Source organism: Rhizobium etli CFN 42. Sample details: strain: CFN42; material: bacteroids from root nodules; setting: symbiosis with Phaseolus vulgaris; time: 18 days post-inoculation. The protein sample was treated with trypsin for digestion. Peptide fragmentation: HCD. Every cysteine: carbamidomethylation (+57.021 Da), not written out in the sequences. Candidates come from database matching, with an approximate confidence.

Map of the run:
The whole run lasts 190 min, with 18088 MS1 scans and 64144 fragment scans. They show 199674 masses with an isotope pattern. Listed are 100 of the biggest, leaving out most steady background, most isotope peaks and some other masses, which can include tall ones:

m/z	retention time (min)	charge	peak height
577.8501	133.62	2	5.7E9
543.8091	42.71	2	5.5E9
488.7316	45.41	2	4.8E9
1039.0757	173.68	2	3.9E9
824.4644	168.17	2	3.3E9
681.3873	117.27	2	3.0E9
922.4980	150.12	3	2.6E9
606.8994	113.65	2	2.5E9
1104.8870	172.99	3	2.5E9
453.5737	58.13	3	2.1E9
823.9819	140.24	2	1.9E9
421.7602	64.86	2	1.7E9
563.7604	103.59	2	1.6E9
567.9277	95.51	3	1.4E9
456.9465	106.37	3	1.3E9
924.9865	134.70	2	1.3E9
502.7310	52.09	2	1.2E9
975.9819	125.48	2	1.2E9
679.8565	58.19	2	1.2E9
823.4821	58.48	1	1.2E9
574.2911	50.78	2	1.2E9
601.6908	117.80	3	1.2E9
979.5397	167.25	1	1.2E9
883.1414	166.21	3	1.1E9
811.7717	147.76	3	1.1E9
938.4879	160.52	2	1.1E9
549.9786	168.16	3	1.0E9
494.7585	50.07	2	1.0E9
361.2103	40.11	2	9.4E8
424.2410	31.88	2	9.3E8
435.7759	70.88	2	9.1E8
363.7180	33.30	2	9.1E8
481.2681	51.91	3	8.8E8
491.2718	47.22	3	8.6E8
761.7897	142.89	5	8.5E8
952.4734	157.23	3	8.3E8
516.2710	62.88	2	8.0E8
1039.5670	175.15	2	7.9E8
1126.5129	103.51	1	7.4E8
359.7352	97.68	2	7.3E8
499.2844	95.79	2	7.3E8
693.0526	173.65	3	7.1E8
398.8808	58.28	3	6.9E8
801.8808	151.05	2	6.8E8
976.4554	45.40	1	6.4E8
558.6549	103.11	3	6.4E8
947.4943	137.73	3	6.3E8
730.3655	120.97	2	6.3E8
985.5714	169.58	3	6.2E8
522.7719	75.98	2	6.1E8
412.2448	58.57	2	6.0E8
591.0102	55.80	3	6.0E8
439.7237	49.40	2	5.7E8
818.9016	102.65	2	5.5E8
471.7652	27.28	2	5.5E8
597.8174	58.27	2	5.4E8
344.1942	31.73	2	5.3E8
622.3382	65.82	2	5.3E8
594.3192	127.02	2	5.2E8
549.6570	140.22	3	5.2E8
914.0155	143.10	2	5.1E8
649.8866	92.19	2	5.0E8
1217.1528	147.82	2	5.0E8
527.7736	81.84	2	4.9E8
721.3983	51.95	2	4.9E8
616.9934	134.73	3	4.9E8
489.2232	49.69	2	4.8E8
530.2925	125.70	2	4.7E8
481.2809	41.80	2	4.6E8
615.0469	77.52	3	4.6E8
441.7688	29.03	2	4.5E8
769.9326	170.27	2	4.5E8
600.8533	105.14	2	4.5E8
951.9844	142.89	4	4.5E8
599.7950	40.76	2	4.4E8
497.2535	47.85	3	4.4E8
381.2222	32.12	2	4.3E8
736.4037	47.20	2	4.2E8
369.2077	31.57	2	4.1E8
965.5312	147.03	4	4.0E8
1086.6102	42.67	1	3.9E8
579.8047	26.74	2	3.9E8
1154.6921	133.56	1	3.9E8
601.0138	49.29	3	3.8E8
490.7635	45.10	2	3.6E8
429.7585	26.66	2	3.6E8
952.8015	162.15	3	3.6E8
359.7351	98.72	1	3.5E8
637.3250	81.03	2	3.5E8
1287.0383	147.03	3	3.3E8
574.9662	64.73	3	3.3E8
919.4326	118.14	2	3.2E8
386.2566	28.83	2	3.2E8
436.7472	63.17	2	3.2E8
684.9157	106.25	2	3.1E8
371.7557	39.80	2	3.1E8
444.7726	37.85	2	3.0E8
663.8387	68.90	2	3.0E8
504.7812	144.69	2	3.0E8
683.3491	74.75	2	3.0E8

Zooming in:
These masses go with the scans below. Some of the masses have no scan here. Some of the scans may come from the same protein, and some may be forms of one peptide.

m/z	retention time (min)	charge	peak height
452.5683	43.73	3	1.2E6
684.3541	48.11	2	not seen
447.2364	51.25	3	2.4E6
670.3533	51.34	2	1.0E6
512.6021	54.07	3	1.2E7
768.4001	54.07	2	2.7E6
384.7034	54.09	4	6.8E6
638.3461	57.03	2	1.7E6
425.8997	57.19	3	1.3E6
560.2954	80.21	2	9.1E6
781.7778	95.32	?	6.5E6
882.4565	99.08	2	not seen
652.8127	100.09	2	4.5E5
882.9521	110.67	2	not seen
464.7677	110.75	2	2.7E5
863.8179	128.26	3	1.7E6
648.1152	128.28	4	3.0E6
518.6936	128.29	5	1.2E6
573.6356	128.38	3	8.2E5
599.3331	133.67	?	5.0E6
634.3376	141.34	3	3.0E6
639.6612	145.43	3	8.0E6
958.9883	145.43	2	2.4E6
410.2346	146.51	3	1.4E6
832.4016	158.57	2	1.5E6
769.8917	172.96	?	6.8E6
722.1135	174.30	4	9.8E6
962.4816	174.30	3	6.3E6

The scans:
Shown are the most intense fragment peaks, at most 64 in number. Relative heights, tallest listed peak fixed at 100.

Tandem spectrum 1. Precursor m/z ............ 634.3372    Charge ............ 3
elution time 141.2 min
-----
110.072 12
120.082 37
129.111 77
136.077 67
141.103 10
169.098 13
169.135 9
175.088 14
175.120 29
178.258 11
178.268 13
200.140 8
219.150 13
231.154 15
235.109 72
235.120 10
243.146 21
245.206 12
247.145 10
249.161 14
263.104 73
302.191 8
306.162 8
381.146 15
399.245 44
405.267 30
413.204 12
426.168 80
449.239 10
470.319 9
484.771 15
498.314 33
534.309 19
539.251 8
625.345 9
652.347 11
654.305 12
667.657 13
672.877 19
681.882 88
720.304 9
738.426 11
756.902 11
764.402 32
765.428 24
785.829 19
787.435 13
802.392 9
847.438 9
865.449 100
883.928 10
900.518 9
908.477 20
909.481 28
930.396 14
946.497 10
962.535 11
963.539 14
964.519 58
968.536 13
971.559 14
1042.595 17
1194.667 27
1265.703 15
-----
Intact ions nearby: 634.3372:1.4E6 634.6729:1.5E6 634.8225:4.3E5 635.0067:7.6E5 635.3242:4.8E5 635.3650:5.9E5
What each peak is: 175.120 y1 +R, 652.347 y5, 765.428 y6 +L, 169.135 a2, 136.077 Y immonium
Candidate peptides:
1) VPDGANVAANQVLYNLSR (prob. 60%)
From: Oxidoreductase protein (RHE_CH02788, Q2K6H9), if the peptide is right

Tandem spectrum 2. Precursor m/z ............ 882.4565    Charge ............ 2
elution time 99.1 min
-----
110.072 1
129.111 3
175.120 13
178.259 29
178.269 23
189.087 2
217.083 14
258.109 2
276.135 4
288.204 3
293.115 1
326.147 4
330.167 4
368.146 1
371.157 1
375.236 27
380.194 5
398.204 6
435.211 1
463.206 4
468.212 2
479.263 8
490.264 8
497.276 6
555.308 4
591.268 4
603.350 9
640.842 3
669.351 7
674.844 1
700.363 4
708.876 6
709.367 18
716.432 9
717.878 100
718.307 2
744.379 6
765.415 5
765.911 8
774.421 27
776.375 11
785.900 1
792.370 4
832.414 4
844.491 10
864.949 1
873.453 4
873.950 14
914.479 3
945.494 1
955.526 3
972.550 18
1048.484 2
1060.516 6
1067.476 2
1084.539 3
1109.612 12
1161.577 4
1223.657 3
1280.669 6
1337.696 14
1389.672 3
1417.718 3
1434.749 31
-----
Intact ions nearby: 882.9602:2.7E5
What each peak is: 175.120 y1 +R, 288.204 y2 +I, 375.236 y3 +S, 490.264 y4 +D, 603.350 y5 +L, 716.432 y6 +L, 844.491 y7 +Q, 972.550 y8 +Q, 1109.612 y9 +H, 555.308 y9++, 1223.657 y10 +N, 1280.669 y11 +G, 640.842 y11++, 1337.696 y12 +G, 669.351 y12++, 1434.749 y13 +P, 717.878 y13++, 774.421 y14++ +L, 217.083 b2 +TD, 330.167 b3 +L, 792.370 b8, 1048.484 b10 +QQ, 1161.577 b11 +L, 1389.672 b13 +LD, 955.526 y8-NH3, 1417.718 y13-NH3, 708.876 y13-H2O++, 709.367 y13-NH3++, 765.415 y14-H2O++, 765.911 y14-NH3++, 189.087 a2, 873.453 precursor-H2O++, 873.950 precursor-NH3++, 326.147 internal PGGN, 463.206 internal PGGNH, 591.268 internal PGGNHQ, 110.072 H immonium
Candidate peptides:
1) TDLPGGNHQQLLDSIR (prob. 99%)
From: Hydrolase protein (RHE_CH03013, Q2K5V6)

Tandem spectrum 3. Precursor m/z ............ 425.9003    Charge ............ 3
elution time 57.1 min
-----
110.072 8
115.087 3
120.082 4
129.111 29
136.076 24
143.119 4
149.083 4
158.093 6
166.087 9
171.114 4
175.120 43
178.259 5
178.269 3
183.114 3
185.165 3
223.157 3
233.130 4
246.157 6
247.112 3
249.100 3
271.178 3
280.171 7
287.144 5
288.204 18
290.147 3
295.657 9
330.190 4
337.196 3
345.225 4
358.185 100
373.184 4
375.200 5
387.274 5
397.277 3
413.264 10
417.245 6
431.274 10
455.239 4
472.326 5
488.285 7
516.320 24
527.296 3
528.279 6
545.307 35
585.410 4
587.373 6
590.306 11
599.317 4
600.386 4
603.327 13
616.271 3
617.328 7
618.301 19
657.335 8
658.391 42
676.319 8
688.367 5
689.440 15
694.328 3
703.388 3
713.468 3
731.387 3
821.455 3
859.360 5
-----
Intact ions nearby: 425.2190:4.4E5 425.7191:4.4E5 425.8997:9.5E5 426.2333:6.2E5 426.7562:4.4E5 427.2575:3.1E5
What each peak is: 175.120 y1 +R, 288.204 y2 +I, 417.245 y3 +E, 545.307 y4 +Q, 658.391 y5 +L, 821.455 y6 +Y, 358.185 b3 +RSN, 455.239 b4 +P, 618.301 b5 +Y, 731.387 b6 +L, 158.093 y1-NH3, 271.178 y2-NH3, 527.296 y4-H2O, 528.279 y4-NH3, 330.190 a3, 590.306 a5, 703.388 a6, 136.076 Y immonium
Candidate peptides:
1) RSNPYLQEIR (prob. 99%)
From: Hydrolase protein (RHE_CH03013, Q2K5V6)

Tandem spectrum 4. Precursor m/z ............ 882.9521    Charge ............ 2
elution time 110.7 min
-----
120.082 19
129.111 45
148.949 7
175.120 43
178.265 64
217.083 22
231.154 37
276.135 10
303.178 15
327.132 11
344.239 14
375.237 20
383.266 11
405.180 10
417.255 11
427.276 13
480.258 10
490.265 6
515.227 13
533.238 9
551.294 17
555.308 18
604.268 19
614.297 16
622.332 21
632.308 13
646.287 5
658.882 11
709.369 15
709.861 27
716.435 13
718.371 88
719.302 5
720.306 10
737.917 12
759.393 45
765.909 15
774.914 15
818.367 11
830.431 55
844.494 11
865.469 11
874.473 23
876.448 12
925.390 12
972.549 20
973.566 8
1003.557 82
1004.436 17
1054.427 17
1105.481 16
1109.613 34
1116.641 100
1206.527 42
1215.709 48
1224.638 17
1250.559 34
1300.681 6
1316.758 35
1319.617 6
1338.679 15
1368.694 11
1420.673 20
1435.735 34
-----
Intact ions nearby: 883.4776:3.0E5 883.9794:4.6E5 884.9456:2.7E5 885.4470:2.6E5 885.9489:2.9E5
Compared with scan 2, this peptide measures about 0.99 Da heavier. The peaks in common include that scan's y1, y3, y4, y6, y7, y8, y9 and y9++. Shifted by that mass, divided by the ion's charge: that scan's y10 to 1224.638, y12 to 1338.679, y13 to 1435.735, y13++ to 718.371, y14++ to 774.914.
What each peak is: 175.120 y1 +R, 375.237 y3 +SI, 490.265 y4 +D, 716.435 y6 +LL, 844.494 y7 +Q, 972.549 y8 +Q, 1109.613 y9 +H, 555.308 y9++, 1224.638 y10 +N(+0.98), 1338.679 y12 +GG, 1435.735 y13 +P, 718.371 y13++, 774.914 y14++ +L, 217.083 b2 +TD, 709.369 y13-H2O++, 709.861 y13-NH3++, 765.909 y14-H2O++, 327.132 internal PGGN(+0.98)
Candidate peptides:
1) TDLPGGN(+0.98)HQQLLDSIR (prob. 99%)
From: Hydrolase protein (RHE_CH03013, Q2K5V6)

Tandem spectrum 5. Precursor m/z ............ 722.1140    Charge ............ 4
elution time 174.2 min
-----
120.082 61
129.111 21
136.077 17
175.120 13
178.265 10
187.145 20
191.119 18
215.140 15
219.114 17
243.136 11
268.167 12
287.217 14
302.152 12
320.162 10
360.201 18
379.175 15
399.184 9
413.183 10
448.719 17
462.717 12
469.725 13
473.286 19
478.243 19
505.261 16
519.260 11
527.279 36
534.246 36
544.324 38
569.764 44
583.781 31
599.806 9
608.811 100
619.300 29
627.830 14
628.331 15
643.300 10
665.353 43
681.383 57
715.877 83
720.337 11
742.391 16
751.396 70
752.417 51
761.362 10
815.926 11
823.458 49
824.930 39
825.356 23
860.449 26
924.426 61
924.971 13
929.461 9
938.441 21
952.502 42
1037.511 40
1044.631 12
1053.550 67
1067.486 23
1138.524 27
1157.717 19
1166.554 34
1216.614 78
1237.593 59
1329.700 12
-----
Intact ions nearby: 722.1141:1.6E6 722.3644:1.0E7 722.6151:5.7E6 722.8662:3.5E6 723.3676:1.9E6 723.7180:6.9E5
What each peak is: 175.120 y1 +R, 360.201 y3 +NA, 473.286 y4 +I, 544.324 y5 +A, 681.383 y6 +H, 752.417 y7 +A, 823.458 y8 +A, 952.502 y9 +E, 1053.550 y10 +T, 527.279 y10++, 1216.614 y11 +Y, 608.811 y11++, 1329.700 y12 +I, 665.353 y12++, 715.877 y13++ +T, 751.396 y14++ +A, 824.930 y15++ +F, 860.449 y16++ +A, 924.971 y17++ +E, 929.461 y26+++, 478.243 b5, 761.362 b8 +PEG, 924.426 b9 +Y, 462.717 b9++, 1037.511 b10 +L, 519.260 b10++, 1166.554 b11 +E, 583.781 b11++, 1237.593 b12 +A, 619.300 b12++, 599.806 y11-H2O++, 742.391 y14-H2O++, 815.926 y15-H2O++, 187.145 internal TI-CO, 191.119 internal AF-CO, 215.140 internal TI, 219.114 internal AF, 243.136 internal LE, 302.152 internal FAT-H2O, 320.162 internal FAT, 379.175 internal PSGH, 120.082 F immonium, 136.077 Y immonium
Candidate peptides:
1) VPSGHPEGYLEAFATIYTEAAHAINAR (prob. 99%)
From: Probable oxidoreductase protein (RHE_CH03642, Q2K439)

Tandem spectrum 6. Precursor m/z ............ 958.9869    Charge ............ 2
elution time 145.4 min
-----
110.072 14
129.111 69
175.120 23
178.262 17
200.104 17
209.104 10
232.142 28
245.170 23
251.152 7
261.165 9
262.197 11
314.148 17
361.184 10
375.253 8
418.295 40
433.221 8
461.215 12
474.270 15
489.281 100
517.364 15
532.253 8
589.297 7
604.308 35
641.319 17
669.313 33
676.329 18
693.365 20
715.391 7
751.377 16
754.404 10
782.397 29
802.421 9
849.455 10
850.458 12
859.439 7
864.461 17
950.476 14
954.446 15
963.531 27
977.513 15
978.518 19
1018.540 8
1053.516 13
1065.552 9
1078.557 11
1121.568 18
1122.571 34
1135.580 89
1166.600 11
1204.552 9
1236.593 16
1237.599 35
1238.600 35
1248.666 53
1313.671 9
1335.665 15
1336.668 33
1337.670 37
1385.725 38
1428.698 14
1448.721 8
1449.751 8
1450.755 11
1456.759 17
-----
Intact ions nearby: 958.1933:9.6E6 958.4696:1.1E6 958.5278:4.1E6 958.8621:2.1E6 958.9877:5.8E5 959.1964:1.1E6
What each peak is: 175.120 y1 +R, 232.142 y2 +G, 489.281 y5 +GSI, 604.308 y6 +N(+0.98), 751.377 y7 +F, 864.461 y8 +L, 963.531 y9 +V, 1078.557 y10 +D, 1135.580 y11 +G, 1248.666 y12 +L, 1385.725 y13 +H, 693.365 y13++, 1456.759 y14 +A, 802.421 y15++ +F, 859.439 y16++ +N, 200.104 b2 +AQ, 314.148 b3 +N, 461.215 b4 +F, 532.253 b5 +A, 669.313 b6 +H, 782.397 b7 +L, 954.446 b9 +GD, 1053.516 b10 +V, 1166.600 b11 +L, 1313.671 b12 +F, 1428.698 b13 +N(+0.98), 433.221 a4, 641.319 a6, 754.404 a7, 950.476 precursor-NH3++, 209.104 internal AH, 251.152 internal HL, 110.072 H immonium
Candidate peptides:
1) AQNFAHLGDVLFN(+0.98)GSIGR (prob. 99%)
From: Hydrolase protein (RHE_CH03013, Q2K5V6)

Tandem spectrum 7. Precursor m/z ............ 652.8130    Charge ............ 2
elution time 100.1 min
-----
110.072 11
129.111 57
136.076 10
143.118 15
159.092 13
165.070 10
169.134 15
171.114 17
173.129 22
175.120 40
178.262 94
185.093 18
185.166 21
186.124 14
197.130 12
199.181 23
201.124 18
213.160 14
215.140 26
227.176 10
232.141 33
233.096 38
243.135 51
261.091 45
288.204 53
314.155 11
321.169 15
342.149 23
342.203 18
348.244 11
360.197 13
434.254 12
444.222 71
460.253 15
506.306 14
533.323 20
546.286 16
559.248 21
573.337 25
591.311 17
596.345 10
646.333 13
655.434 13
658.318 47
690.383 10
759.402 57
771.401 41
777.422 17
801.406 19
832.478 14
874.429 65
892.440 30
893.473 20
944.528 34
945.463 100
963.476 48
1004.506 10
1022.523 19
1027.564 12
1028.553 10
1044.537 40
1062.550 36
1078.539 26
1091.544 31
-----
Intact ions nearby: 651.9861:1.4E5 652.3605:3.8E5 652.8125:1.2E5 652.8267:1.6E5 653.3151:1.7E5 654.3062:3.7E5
What each peak is: 175.120 y1 +R, 288.204 y2 +I, 460.253 y4 +GD, 573.337 y5 +L, 759.402 y7 +GE, 874.429 y8 +N(+0.98), 945.463 y9 +A, 1044.537 y10 +V, 261.091 b2 +EM, 342.149 b3-H2O, 233.096 a2
Candidate peptides:
1) EMVAN(+0.98)GELGDIR (prob. 99%)
From: Probable oxidoreductase protein (RHE_CH03642, Q2K439)

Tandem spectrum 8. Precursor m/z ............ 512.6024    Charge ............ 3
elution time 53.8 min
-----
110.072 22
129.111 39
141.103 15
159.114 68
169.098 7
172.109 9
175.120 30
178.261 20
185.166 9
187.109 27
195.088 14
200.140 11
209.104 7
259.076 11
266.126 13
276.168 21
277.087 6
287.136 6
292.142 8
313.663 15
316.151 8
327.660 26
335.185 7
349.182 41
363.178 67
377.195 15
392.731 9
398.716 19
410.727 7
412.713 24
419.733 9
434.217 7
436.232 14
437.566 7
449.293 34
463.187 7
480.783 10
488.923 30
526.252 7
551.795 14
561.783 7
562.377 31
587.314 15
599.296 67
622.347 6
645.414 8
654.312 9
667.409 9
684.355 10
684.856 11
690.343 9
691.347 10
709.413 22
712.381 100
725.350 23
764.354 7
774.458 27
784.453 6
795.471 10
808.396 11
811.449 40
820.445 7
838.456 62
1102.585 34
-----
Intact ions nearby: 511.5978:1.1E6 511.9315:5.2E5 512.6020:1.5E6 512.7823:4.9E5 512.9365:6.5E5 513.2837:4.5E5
What each peak is: 175.120 y1 +R, 436.232 y3 +FN, 599.296 y4 +Y, 712.381 y5 +I, 811.449 y6 +V, 1102.585 y9 +PGH, 551.795 y9++, 587.314 y10++ +A, 437.566 y11+++ +H, 684.355 y12++ +G, 488.923 y13+++ +P, 169.098 b2 +AP, 363.178 b4 +GH, 434.217 b5 +A, 725.350 b8 +PGH, 412.713 b9++ +V, 141.103 a2, 335.185 a4, 266.126 internal GHA, 292.142 internal PGH, 110.072 H immonium, 684.856 y12++ isotope
Candidate peptides:
1) APGHAPGHVIYFNR (prob. 99%)
From: Hydrolase protein (RHE_CH03013, Q2K5V6)

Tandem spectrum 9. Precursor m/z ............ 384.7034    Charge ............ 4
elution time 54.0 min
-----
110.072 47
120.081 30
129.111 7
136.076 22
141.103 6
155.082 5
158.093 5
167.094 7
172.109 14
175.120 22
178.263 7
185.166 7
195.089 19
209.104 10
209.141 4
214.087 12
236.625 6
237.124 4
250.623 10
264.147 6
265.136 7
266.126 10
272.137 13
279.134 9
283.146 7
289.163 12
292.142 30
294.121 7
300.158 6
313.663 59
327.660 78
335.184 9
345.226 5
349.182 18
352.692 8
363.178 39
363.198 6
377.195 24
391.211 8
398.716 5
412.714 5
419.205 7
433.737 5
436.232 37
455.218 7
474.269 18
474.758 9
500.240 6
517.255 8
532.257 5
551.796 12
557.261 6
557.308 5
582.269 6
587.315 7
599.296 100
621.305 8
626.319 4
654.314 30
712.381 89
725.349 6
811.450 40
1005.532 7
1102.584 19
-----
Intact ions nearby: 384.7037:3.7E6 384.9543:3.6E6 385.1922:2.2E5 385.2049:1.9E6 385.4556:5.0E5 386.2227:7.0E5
The same neutral mass as scan 8, in a different charge state and at about the same time. Shared peaks include scan 8's y1, y3, y4, y5, y6, y9, y9++ and y10++.
What each peak is: 175.120 y1 +R, 289.163 y2 +N, 436.232 y3 +F, 599.296 y4 +Y, 712.381 y5 +I, 811.450 y6 +V, 474.758 y7++ +H, 1005.532 y8 +G, 1102.584 y9 +P, 551.796 y9++, 587.315 y10++ +A, 363.178 b4, 725.349 b8, 412.714 b9++ +V, 158.093 y1-NH3, 272.137 y2-NH3, 419.205 y3-NH3, 582.269 y4-NH3, 141.103 a2, 335.184 a4, 155.082 internal PG, 167.094 internal GH-CO, 195.089 internal GH, 209.104 internal HA, 266.126 internal GHA, 292.142 internal PGH, 391.211 internal PGHV, 517.255 internal PGHAPG, 110.072 H immonium, 120.081 F immonium, 136.076 Y immonium
Candidate peptides:
1) APGHAPGHVIYFNR (prob. 99%)
From: Hydrolase protein (RHE_CH03013, Q2K5V6)

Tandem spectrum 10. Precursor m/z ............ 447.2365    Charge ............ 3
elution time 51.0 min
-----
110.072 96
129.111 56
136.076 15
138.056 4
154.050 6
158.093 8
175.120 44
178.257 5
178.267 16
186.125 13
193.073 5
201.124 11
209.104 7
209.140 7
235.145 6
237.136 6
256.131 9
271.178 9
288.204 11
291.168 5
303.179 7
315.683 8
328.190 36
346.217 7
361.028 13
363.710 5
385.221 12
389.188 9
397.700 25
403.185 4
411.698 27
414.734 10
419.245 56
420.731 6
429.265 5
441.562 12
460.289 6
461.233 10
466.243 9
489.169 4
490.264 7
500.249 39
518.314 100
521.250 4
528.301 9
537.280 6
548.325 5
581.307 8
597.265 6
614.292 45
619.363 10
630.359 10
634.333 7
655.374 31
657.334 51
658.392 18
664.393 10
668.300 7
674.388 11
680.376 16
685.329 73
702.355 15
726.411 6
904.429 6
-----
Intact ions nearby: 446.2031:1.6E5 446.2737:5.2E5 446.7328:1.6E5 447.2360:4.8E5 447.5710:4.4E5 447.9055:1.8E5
What each peak is: 175.120 y1 +R, 288.204 y2 +L, 419.245 y3 +M, 518.314 y4 +V, 655.374 y5 +H, 328.190 y5++, 726.411 y6 +A, 363.710 y6++, 420.731 y7++ +N, 385.221 b3 +RLD, 500.249 b4 +D, 614.292 b5 +N, 685.329 b6 +A, 411.698 b7++ +H, 461.233 b8++ +V, 158.093 y1-NH3, 271.178 y2-NH3, 597.265 b5-NH3, 668.300 b6-NH3, 403.185 b7-NH3++, 904.429 b8-NH3, 657.334 a6, 441.562 precursor-NH3+++, 209.104 internal AH, 209.140 internal HV-CO, 237.136 internal HV, 110.072 H immonium
Candidate peptides:
1) RLDDNAHVMLR (prob. 99%)
From: Probable oxidoreductase protein (RHE_CH03642, Q2K439)

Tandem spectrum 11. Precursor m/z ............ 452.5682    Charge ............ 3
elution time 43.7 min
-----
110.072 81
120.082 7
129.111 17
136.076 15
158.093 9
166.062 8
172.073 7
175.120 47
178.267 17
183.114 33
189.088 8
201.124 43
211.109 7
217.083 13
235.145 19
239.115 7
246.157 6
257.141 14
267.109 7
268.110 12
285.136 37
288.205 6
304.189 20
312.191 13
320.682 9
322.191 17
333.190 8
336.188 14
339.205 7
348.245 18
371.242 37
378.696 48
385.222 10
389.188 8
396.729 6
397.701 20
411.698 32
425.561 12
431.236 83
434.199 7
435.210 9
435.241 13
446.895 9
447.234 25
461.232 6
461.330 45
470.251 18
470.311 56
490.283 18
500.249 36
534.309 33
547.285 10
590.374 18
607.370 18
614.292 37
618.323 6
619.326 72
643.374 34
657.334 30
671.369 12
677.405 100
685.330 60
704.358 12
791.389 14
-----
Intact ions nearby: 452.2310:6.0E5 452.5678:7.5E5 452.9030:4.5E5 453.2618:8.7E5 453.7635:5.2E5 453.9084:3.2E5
Against scan 10, this peptide measures about 16.00 Da heavier. The peaks in common include that scan's b3, b4, b5, b6, b7++, b8++, y1 and y2. Moved by the same mass, divided by the ion's charge: scan 10's y3 to 435.241, y4 to 534.309, y5 to 671.369, y5++ to 336.188.
What each peak is: 175.120 y1 +R, 288.205 y2 +L, 435.241 y3 +M(+15.99), 534.309 y4 +V, 671.369 y5 +H, 336.188 y5++, 385.222 b3 +RLD, 500.249 b4 +D, 614.292 b5 +N, 685.330 b6 +A, 411.698 b7++ +H, 461.232 b8++ +V, 158.093 y1-NH3, 371.242 y3-CH4SO, 470.311 y4-CH4SO, 607.370 y5-CH4SO, 304.189 y5-CH4SO++, 657.334 a6, 431.236 precursor-CH4SO+++, 446.895 precursor-NH3+++, 110.072 H immonium
Candidate peptides:
1) RLDDNAHVM(+15.99)LR (prob. 99%)
From: Probable oxidoreductase protein (RHE_CH03642, Q2K439)

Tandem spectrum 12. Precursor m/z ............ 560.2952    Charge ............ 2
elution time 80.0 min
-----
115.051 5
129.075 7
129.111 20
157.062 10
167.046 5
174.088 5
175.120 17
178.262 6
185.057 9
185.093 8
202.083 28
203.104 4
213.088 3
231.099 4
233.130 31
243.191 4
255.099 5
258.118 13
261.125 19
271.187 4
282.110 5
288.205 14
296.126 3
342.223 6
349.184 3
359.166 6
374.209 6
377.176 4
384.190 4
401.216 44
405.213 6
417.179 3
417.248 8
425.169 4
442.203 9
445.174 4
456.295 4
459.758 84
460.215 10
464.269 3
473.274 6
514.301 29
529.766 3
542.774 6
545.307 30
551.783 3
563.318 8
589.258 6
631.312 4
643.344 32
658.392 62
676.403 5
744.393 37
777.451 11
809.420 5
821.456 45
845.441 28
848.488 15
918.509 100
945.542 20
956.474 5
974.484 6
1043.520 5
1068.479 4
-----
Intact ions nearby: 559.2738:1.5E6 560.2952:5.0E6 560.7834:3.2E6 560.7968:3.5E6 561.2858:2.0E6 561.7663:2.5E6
Relative to scan 3, this peptide measures about 156.10 Da lighter. The peaks in common include that scan's y1, y2, y3, y4, y5 and y6. Moved by the same mass: scan 3's b3 to 202.083 (b2 here).
What each peak is: 175.120 y1 +R, 288.205 y2 +I, 417.248 y3 +E, 545.307 y4 +Q, 658.392 y5 +L, 821.456 y6 +Y, 918.509 y7 +P, 459.758 y7++, 202.083 b2 +SN, 185.057 b2-NH3, 282.110 b3-NH3, 445.174 b4-NH3, 174.088 a2, 551.783 precursor-NH3++, 233.130 internal PY-CO, 261.125 internal PY, 374.209 internal PYL, 405.213 internal YLQ, 631.312 internal PYLQE, 744.393 internal PYLQEI
Candidate peptides:
1) SNPYLQEIR (prob. 99%)
From: Hydrolase protein (RHE_CH03013, Q2K5V6)

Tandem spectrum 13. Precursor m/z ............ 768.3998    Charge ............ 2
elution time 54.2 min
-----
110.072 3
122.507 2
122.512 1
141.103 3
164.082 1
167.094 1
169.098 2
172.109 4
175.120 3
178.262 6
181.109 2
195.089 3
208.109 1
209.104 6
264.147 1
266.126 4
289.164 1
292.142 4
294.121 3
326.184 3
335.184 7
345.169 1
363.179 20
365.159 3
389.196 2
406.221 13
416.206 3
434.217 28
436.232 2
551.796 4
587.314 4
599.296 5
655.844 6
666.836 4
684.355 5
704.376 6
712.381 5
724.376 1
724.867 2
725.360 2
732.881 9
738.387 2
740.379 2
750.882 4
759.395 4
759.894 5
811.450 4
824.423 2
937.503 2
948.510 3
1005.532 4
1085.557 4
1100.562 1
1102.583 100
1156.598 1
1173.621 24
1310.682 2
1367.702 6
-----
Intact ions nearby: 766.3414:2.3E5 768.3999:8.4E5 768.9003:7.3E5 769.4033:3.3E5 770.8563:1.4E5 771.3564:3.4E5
Same neutral mass as scan 8, at another charge and at about the same time. Recurring here: scan 8's y3, y4, y5, y6, y9, y9++, y10++ and y12++.
What each peak is: 175.120 y1 +R, 289.164 y2 +N, 436.232 y3 +F, 599.296 y4 +Y, 712.381 y5 +I, 811.450 y6 +V, 948.510 y7 +H, 1005.532 y8 +G, 1102.583 y9 +P, 551.796 y9++, 1173.621 y10 +A, 587.314 y10++, 1310.682 y11 +H, 655.844 y11++, 1367.702 y12 +G, 684.355 y12++, 732.881 y13++ +P, 169.098 b2 +AP, 363.179 b4 +GH, 434.217 b5 +A, 824.423 b9, 937.503 b10 +I, 1100.562 b11 +Y, 1085.557 y9-NH3, 1156.598 y10-NH3, 208.109 b3-H2O, 345.169 b4-H2O, 416.206 b5-H2O, 141.103 a2, 335.184 a4, 406.221 a5, 759.395 precursor-H2O++, 759.894 precursor-NH3++, 167.094 internal GH-CO, 181.109 internal HA-CO, 195.089 internal GH, 209.104 internal HA, 266.126 internal GHA, 292.142 internal PGH, 110.072 H immonium
Candidate peptides:
1) APGHAPGHVIYFNR (prob. 99%)
From: Hydrolase protein (RHE_CH03013, Q2K5V6)

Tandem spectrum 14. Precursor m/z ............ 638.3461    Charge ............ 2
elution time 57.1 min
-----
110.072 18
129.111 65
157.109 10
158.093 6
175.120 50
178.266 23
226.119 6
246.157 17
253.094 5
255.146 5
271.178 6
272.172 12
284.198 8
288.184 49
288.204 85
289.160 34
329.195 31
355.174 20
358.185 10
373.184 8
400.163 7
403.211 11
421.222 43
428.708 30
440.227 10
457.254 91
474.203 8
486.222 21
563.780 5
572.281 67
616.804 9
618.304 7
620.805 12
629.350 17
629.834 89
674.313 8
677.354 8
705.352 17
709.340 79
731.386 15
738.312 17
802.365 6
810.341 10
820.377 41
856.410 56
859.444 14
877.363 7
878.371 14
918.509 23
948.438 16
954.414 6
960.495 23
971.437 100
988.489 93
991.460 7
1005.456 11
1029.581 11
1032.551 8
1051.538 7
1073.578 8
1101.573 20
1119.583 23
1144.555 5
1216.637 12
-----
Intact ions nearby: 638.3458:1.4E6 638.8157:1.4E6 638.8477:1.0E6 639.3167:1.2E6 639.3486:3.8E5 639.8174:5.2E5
Same neutral mass as scan 3, in a different charge state and at about the same time. Shared peaks include that scan's b3, b5, b6, y1 and y2.
What each peak is: 175.120 y1 +R, 288.204 y2 +I, 918.509 y7, 1032.551 y8 +N, 1119.583 y9 +S, 358.185 b3 +RSN, 618.304 b5 +PY, 731.386 b6 +L, 859.444 b7 +Q, 988.489 b8 +E, 1101.573 b9 +I, 157.109 y1-H2O, 158.093 y1-NH3, 271.178 y2-NH3, 421.222 b7-H2O++, 960.495 a8, 1073.578 a9, 629.834 precursor-NH3++
Candidate peptides:
1) RSNPYLQEIR (prob. 99%)
From: Hydrolase protein (RHE_CH03013, Q2K5V6)

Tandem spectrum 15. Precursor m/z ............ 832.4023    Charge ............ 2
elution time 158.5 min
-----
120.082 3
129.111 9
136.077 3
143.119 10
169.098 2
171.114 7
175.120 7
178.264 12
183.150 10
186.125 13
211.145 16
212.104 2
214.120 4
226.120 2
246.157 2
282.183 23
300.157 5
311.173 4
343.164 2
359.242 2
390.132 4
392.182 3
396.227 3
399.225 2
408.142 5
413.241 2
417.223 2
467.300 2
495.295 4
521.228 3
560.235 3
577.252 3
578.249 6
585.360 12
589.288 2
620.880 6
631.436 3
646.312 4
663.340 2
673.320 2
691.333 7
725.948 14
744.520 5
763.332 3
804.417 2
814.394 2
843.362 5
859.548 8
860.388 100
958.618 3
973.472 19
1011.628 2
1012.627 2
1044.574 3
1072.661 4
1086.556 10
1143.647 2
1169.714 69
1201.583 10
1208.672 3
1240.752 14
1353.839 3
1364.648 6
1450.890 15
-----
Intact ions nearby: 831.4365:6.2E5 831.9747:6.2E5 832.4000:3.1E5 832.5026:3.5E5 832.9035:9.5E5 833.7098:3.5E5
What each peak is: 175.120 y1 +R, 417.223 y3 +QN, 577.252 y4 +C, 763.332 y5 +W, 860.388 y6 +P, 973.472 y7 +L, 1086.556 y8 +L, 1201.583 y9 +D, 1364.648 y10 +Y, 171.114 b2 +GI, 300.157 b3 +E, 578.249 b5 +YD, 691.333 b6 +L, 804.417 b7 +L, 843.362 y6-NH3, 560.235 b5-H2O, 673.320 b6-H2O, 143.119 a2, 663.340 a6, 183.150 internal LP-CO, 211.145 internal LP, 390.132 internal EYD-H2O, 392.182 internal YDL, 408.142 internal EYD, 521.228 internal IEYD, 136.077 Y immonium
Candidate peptides:
1) GIEYDLLPWCQNR (prob. 99%)
From: Oxidoreductase protein (RHE_CH02788, Q2K6H9)

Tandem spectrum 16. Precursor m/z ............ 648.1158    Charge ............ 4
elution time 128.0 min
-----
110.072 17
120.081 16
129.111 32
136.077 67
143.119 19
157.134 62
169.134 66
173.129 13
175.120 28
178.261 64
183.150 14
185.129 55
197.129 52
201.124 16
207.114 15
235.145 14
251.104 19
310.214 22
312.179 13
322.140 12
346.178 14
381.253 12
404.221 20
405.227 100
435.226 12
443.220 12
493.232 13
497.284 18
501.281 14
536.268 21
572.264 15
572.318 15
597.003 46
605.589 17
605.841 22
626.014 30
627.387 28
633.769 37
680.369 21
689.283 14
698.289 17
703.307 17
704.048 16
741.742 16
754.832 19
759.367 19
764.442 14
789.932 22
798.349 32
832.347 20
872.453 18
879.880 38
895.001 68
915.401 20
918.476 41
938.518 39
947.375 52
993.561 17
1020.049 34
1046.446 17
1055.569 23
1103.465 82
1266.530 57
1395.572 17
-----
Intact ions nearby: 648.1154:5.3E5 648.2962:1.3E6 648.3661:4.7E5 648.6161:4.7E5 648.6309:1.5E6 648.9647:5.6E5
What each peak is: 175.120 y1 +R, 627.387 y5, 764.442 y6 +H, 789.932 y13++, 895.001 y15++ +PI, 597.003 y15+++, 938.518 y16++ +S, 626.014 y16+++, 1020.049 y17++ +Y, 680.369 y17+++, 1055.569 y18++ +A, 704.048 y18+++, 741.742 y19+++ +I, 605.589 y21++++ +PV, 143.119 a2, 310.214 internal IPV, 322.140 internal AYS, 381.253 internal PVIA, 435.226 internal IAYS, 110.072 H immonium, 136.077 Y immonium, 605.841 y21++++ isotope
Candidate peptides:
1) GIPVIAYSPIEQGHILHHPELIR (prob. 90%)
From: Oxidoreductase protein (RHE_CH02788, Q2K6H9)

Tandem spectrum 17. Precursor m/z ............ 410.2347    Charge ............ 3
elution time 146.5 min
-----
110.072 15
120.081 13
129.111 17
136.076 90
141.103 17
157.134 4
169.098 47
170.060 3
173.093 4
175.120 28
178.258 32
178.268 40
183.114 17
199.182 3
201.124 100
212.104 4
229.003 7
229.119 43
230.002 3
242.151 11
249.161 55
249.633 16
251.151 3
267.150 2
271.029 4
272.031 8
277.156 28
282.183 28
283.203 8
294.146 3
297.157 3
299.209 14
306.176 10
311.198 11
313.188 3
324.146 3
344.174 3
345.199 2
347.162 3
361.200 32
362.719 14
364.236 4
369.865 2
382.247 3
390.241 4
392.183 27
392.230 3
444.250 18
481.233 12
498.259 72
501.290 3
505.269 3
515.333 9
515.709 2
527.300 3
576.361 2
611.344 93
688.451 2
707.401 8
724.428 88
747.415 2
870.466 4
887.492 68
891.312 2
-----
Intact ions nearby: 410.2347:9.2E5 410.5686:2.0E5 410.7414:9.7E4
What each peak is: 175.120 y1 +R, 361.200 y2 +W, 498.259 y3 +H, 249.633 y3++, 611.344 y4 +L, 306.176 y4++, 724.428 y5 +L, 362.719 y5++, 887.492 y6 +Y, 444.250 y6++, 229.119 b2 +ID, 505.269 b4 +LY, 344.174 y2-NH3, 481.233 y3-NH3, 707.401 y5-NH3, 870.466 y6-NH3, 201.124 a2, 249.161 internal LY-CO, 251.151 internal LH, 277.156 internal LY, 324.146 internal HW, 364.236 internal LLH, 390.241 internal LYL, 392.183 internal DLY, 527.300 internal YLLH, 110.072 H immonium, 136.076 Y immonium
Candidate peptides:
1) IDLYLLHWR (prob. 99%)
From: Oxidoreductase protein (RHE_CH02788, Q2K6H9)

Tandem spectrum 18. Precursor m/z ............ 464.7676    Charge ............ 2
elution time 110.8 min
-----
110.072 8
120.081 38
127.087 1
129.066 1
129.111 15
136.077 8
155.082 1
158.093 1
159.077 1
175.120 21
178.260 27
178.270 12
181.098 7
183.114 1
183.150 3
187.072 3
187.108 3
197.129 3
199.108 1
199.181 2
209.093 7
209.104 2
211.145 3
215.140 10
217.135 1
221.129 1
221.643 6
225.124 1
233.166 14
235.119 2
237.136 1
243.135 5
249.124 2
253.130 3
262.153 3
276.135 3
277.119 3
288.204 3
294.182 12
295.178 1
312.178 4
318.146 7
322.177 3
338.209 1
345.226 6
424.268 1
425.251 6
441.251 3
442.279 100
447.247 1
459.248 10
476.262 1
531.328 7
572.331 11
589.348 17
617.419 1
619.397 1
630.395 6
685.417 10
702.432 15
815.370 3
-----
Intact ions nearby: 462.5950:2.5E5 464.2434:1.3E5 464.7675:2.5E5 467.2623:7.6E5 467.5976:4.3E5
What each peak is: 175.120 y1 +R, 288.204 y2 +I, 345.226 y3 +G, 442.279 y4 +P, 221.643 y4++, 589.348 y5 +F, 295.178 y5++, 702.432 y6 +L, 158.093 y1-NH3, 424.268 y4-H2O, 425.251 y4-NH3, 209.093 b2-H2O, 322.177 b3-H2O, 199.108 a2, 127.087 internal PG-CO, 155.082 internal PG, 183.150 internal PL-CO, 211.145 internal PL, 120.081 F immonium
Candidate peptides:
1) EPLFPGIR (prob. 99%)
From: Phosphoglycolate phosphatase protein (gph1, Q2K821)

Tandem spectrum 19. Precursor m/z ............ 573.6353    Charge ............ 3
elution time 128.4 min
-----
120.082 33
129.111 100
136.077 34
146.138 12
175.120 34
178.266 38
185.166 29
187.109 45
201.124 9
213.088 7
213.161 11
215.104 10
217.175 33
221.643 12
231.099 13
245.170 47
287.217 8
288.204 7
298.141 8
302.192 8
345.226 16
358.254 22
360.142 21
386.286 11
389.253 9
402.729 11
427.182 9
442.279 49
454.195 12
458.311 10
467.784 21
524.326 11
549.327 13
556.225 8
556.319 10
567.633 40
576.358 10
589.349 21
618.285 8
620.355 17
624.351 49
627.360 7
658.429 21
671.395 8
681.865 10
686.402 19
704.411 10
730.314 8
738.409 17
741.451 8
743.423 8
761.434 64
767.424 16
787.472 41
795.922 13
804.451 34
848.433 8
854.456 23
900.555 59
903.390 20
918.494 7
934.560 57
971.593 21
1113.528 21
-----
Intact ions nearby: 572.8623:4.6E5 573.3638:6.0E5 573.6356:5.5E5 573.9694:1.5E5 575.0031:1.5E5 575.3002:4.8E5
Against scan 18, the neutral mass is about 790.36 Da heavier. The peaks in common include scan 18's y1, y2, y3, y4, y4++ and y5.
What each peak is: 175.120 y1 +R, 288.204 y2 +I, 345.226 y3 +G, 442.279 y4 +P, 221.643 y4++, 589.349 y5 +F, 624.351 y10++, 681.865 y11++ +D, 738.409 y12++ +L, 795.922 y13++ +D, 454.195 b4-H2O, 903.390 b7-NH3, 1113.528 b9-NH3, 567.633 precursor-H2O+++, 120.082 F immonium, 136.077 Y immonium
Candidate peptides:
1) QDLDYREPLFPGIR (prob. 98%)
From: Phosphoglycolate phosphatase protein (gph1, Q2K821)

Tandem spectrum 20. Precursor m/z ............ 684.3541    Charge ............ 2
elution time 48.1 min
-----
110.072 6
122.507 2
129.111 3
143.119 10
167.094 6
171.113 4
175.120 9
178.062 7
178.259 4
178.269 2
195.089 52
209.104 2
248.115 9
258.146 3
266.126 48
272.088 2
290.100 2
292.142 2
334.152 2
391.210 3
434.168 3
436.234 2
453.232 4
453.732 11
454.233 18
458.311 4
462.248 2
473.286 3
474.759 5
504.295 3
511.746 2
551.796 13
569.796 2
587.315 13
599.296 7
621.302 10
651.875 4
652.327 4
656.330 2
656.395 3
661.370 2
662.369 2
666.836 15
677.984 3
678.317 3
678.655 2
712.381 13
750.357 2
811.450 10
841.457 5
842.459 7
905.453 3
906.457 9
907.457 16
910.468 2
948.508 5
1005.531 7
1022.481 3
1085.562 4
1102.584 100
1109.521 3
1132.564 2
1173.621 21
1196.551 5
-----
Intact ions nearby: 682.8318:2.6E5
Against scan 9, this peptide measures about 168.09 Da lighter. Recurring here: that scan's y4, y5, y6, y7++, y8, y9, y9++ and y10++. Moved by the same mass: that scan's b4 to 195.089 (b2 here).
What each peak is: 175.120 y1 +R, 436.234 y3 +FN, 599.296 y4 +Y, 712.381 y5 +I, 811.450 y6 +V, 948.508 y7 +H, 474.759 y7++, 1005.531 y8 +G, 1102.584 y9 +P, 551.796 y9++, 1173.621 y10 +A, 587.315 y10++, 195.089 b2 +GH, 266.126 b3 +A, 656.330 b7, 1085.562 y9-NH3, 248.115 b3-H2O, 167.094 a2, 209.104 internal HA, 292.142 internal PGH, 391.210 internal PGHV, 504.295 internal PGHVI, 110.072 H immonium
Candidate peptides:
1) GHAPGHVIYFNR (prob. 99%)
From: Hydrolase protein (RHE_CH03013, Q2K5V6)

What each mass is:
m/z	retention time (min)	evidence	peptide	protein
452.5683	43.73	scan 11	RLDDNAHVM(+15.99)LR	Probable oxidoreductase protein (Q2K439)
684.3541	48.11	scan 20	GHAPGHVIYFNR	Hydrolase protein (Q2K5V6)
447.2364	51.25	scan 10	RLDDNAHVMLR	Probable oxidoreductase protein (Q2K439)
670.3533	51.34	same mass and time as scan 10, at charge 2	RLDDNAHVMLR	Probable oxidoreductase protein (Q2K439)
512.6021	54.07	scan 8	APGHAPGHVIYFNR	Hydrolase protein (Q2K5V6)
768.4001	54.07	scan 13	APGHAPGHVIYFNR	Hydrolase protein (Q2K5V6)
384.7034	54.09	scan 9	APGHAPGHVIYFNR	Hydrolase protein (Q2K5V6)
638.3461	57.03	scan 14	RSNPYLQEIR	Hydrolase protein (Q2K5V6)
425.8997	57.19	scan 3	RSNPYLQEIR	Hydrolase protein (Q2K5V6)
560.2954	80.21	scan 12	SNPYLQEIR	Hydrolase protein (Q2K5V6)
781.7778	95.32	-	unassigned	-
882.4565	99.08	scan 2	TDLPGGNHQQLLDSIR	Hydrolase protein (Q2K5V6)
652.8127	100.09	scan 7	EMVAN(+0.98)GELGDIR	Probable oxidoreductase protein (Q2K439)
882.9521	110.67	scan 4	TDLPGGN(+0.98)HQQLLDSIR	Hydrolase protein (Q2K5V6)
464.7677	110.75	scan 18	EPLFPGIR	gph1
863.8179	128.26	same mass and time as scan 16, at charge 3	GIPVIAYSPIEQGHILHHPELIR	Oxidoreductase protein (Q2K6H9)
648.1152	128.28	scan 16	GIPVIAYSPIEQGHILHHPELIR	Oxidoreductase protein (Q2K6H9)
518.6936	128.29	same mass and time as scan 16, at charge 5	GIPVIAYSPIEQGHILHHPELIR	Oxidoreductase protein (Q2K6H9)
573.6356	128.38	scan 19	QDLDYREPLFPGIR	gph1
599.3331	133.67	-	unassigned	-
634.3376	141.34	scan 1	VPDGANVAANQVLYNLSR (uncertain)	Oxidoreductase protein (Q2K6H9), if the peptide is right
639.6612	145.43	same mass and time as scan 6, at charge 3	AQNFAHLGDVLFN(+0.98)GSIGR	Hydrolase protein (Q2K5V6)
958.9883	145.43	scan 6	AQNFAHLGDVLFN(+0.98)GSIGR	Hydrolase protein (Q2K5V6)
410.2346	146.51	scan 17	IDLYLLHWR	Oxidoreductase protein (Q2K6H9)
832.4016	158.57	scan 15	GIEYDLLPWCQNR	Oxidoreductase protein (Q2K6H9)
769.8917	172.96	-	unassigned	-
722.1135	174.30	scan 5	VPSGHPEGYLEAFATIYTEAAHAINAR	Probable oxidoreductase protein (Q2K439)
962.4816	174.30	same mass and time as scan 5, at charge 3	VPSGHPEGYLEAFATIYTEAAHAINAR	Probable oxidoreductase protein (Q2K439)

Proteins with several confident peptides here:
- Scans 2, 3, 4, 6, 8, 9, 12, 13, 14 and 20: 6 peptides of Hydrolase protein (RHE_CH03013, Q2K5V6). These scans cover residues 132-179 and 206-215 of its 230 residues.
- Scans 5, 7, 10 and 11: 3 peptides of Probable oxidoreductase protein (RHE_CH03642, Q2K439). These scans cover residues 158-169, 241-251 and 328-354 of its 395 residues.
- Scans 15, 16 and 17: 3 peptides of Oxidoreductase protein (RHE_CH02788, Q2K6H9). These scans cover residues 84-92 and 151-186 of its 256 residues. Scan 1 may belong here too.
- Scans 18 and 19: 2 peptides of Phosphoglycolate phosphatase protein (gph1, Q2K821). These scans cover residues 81-94 of its 217 residues.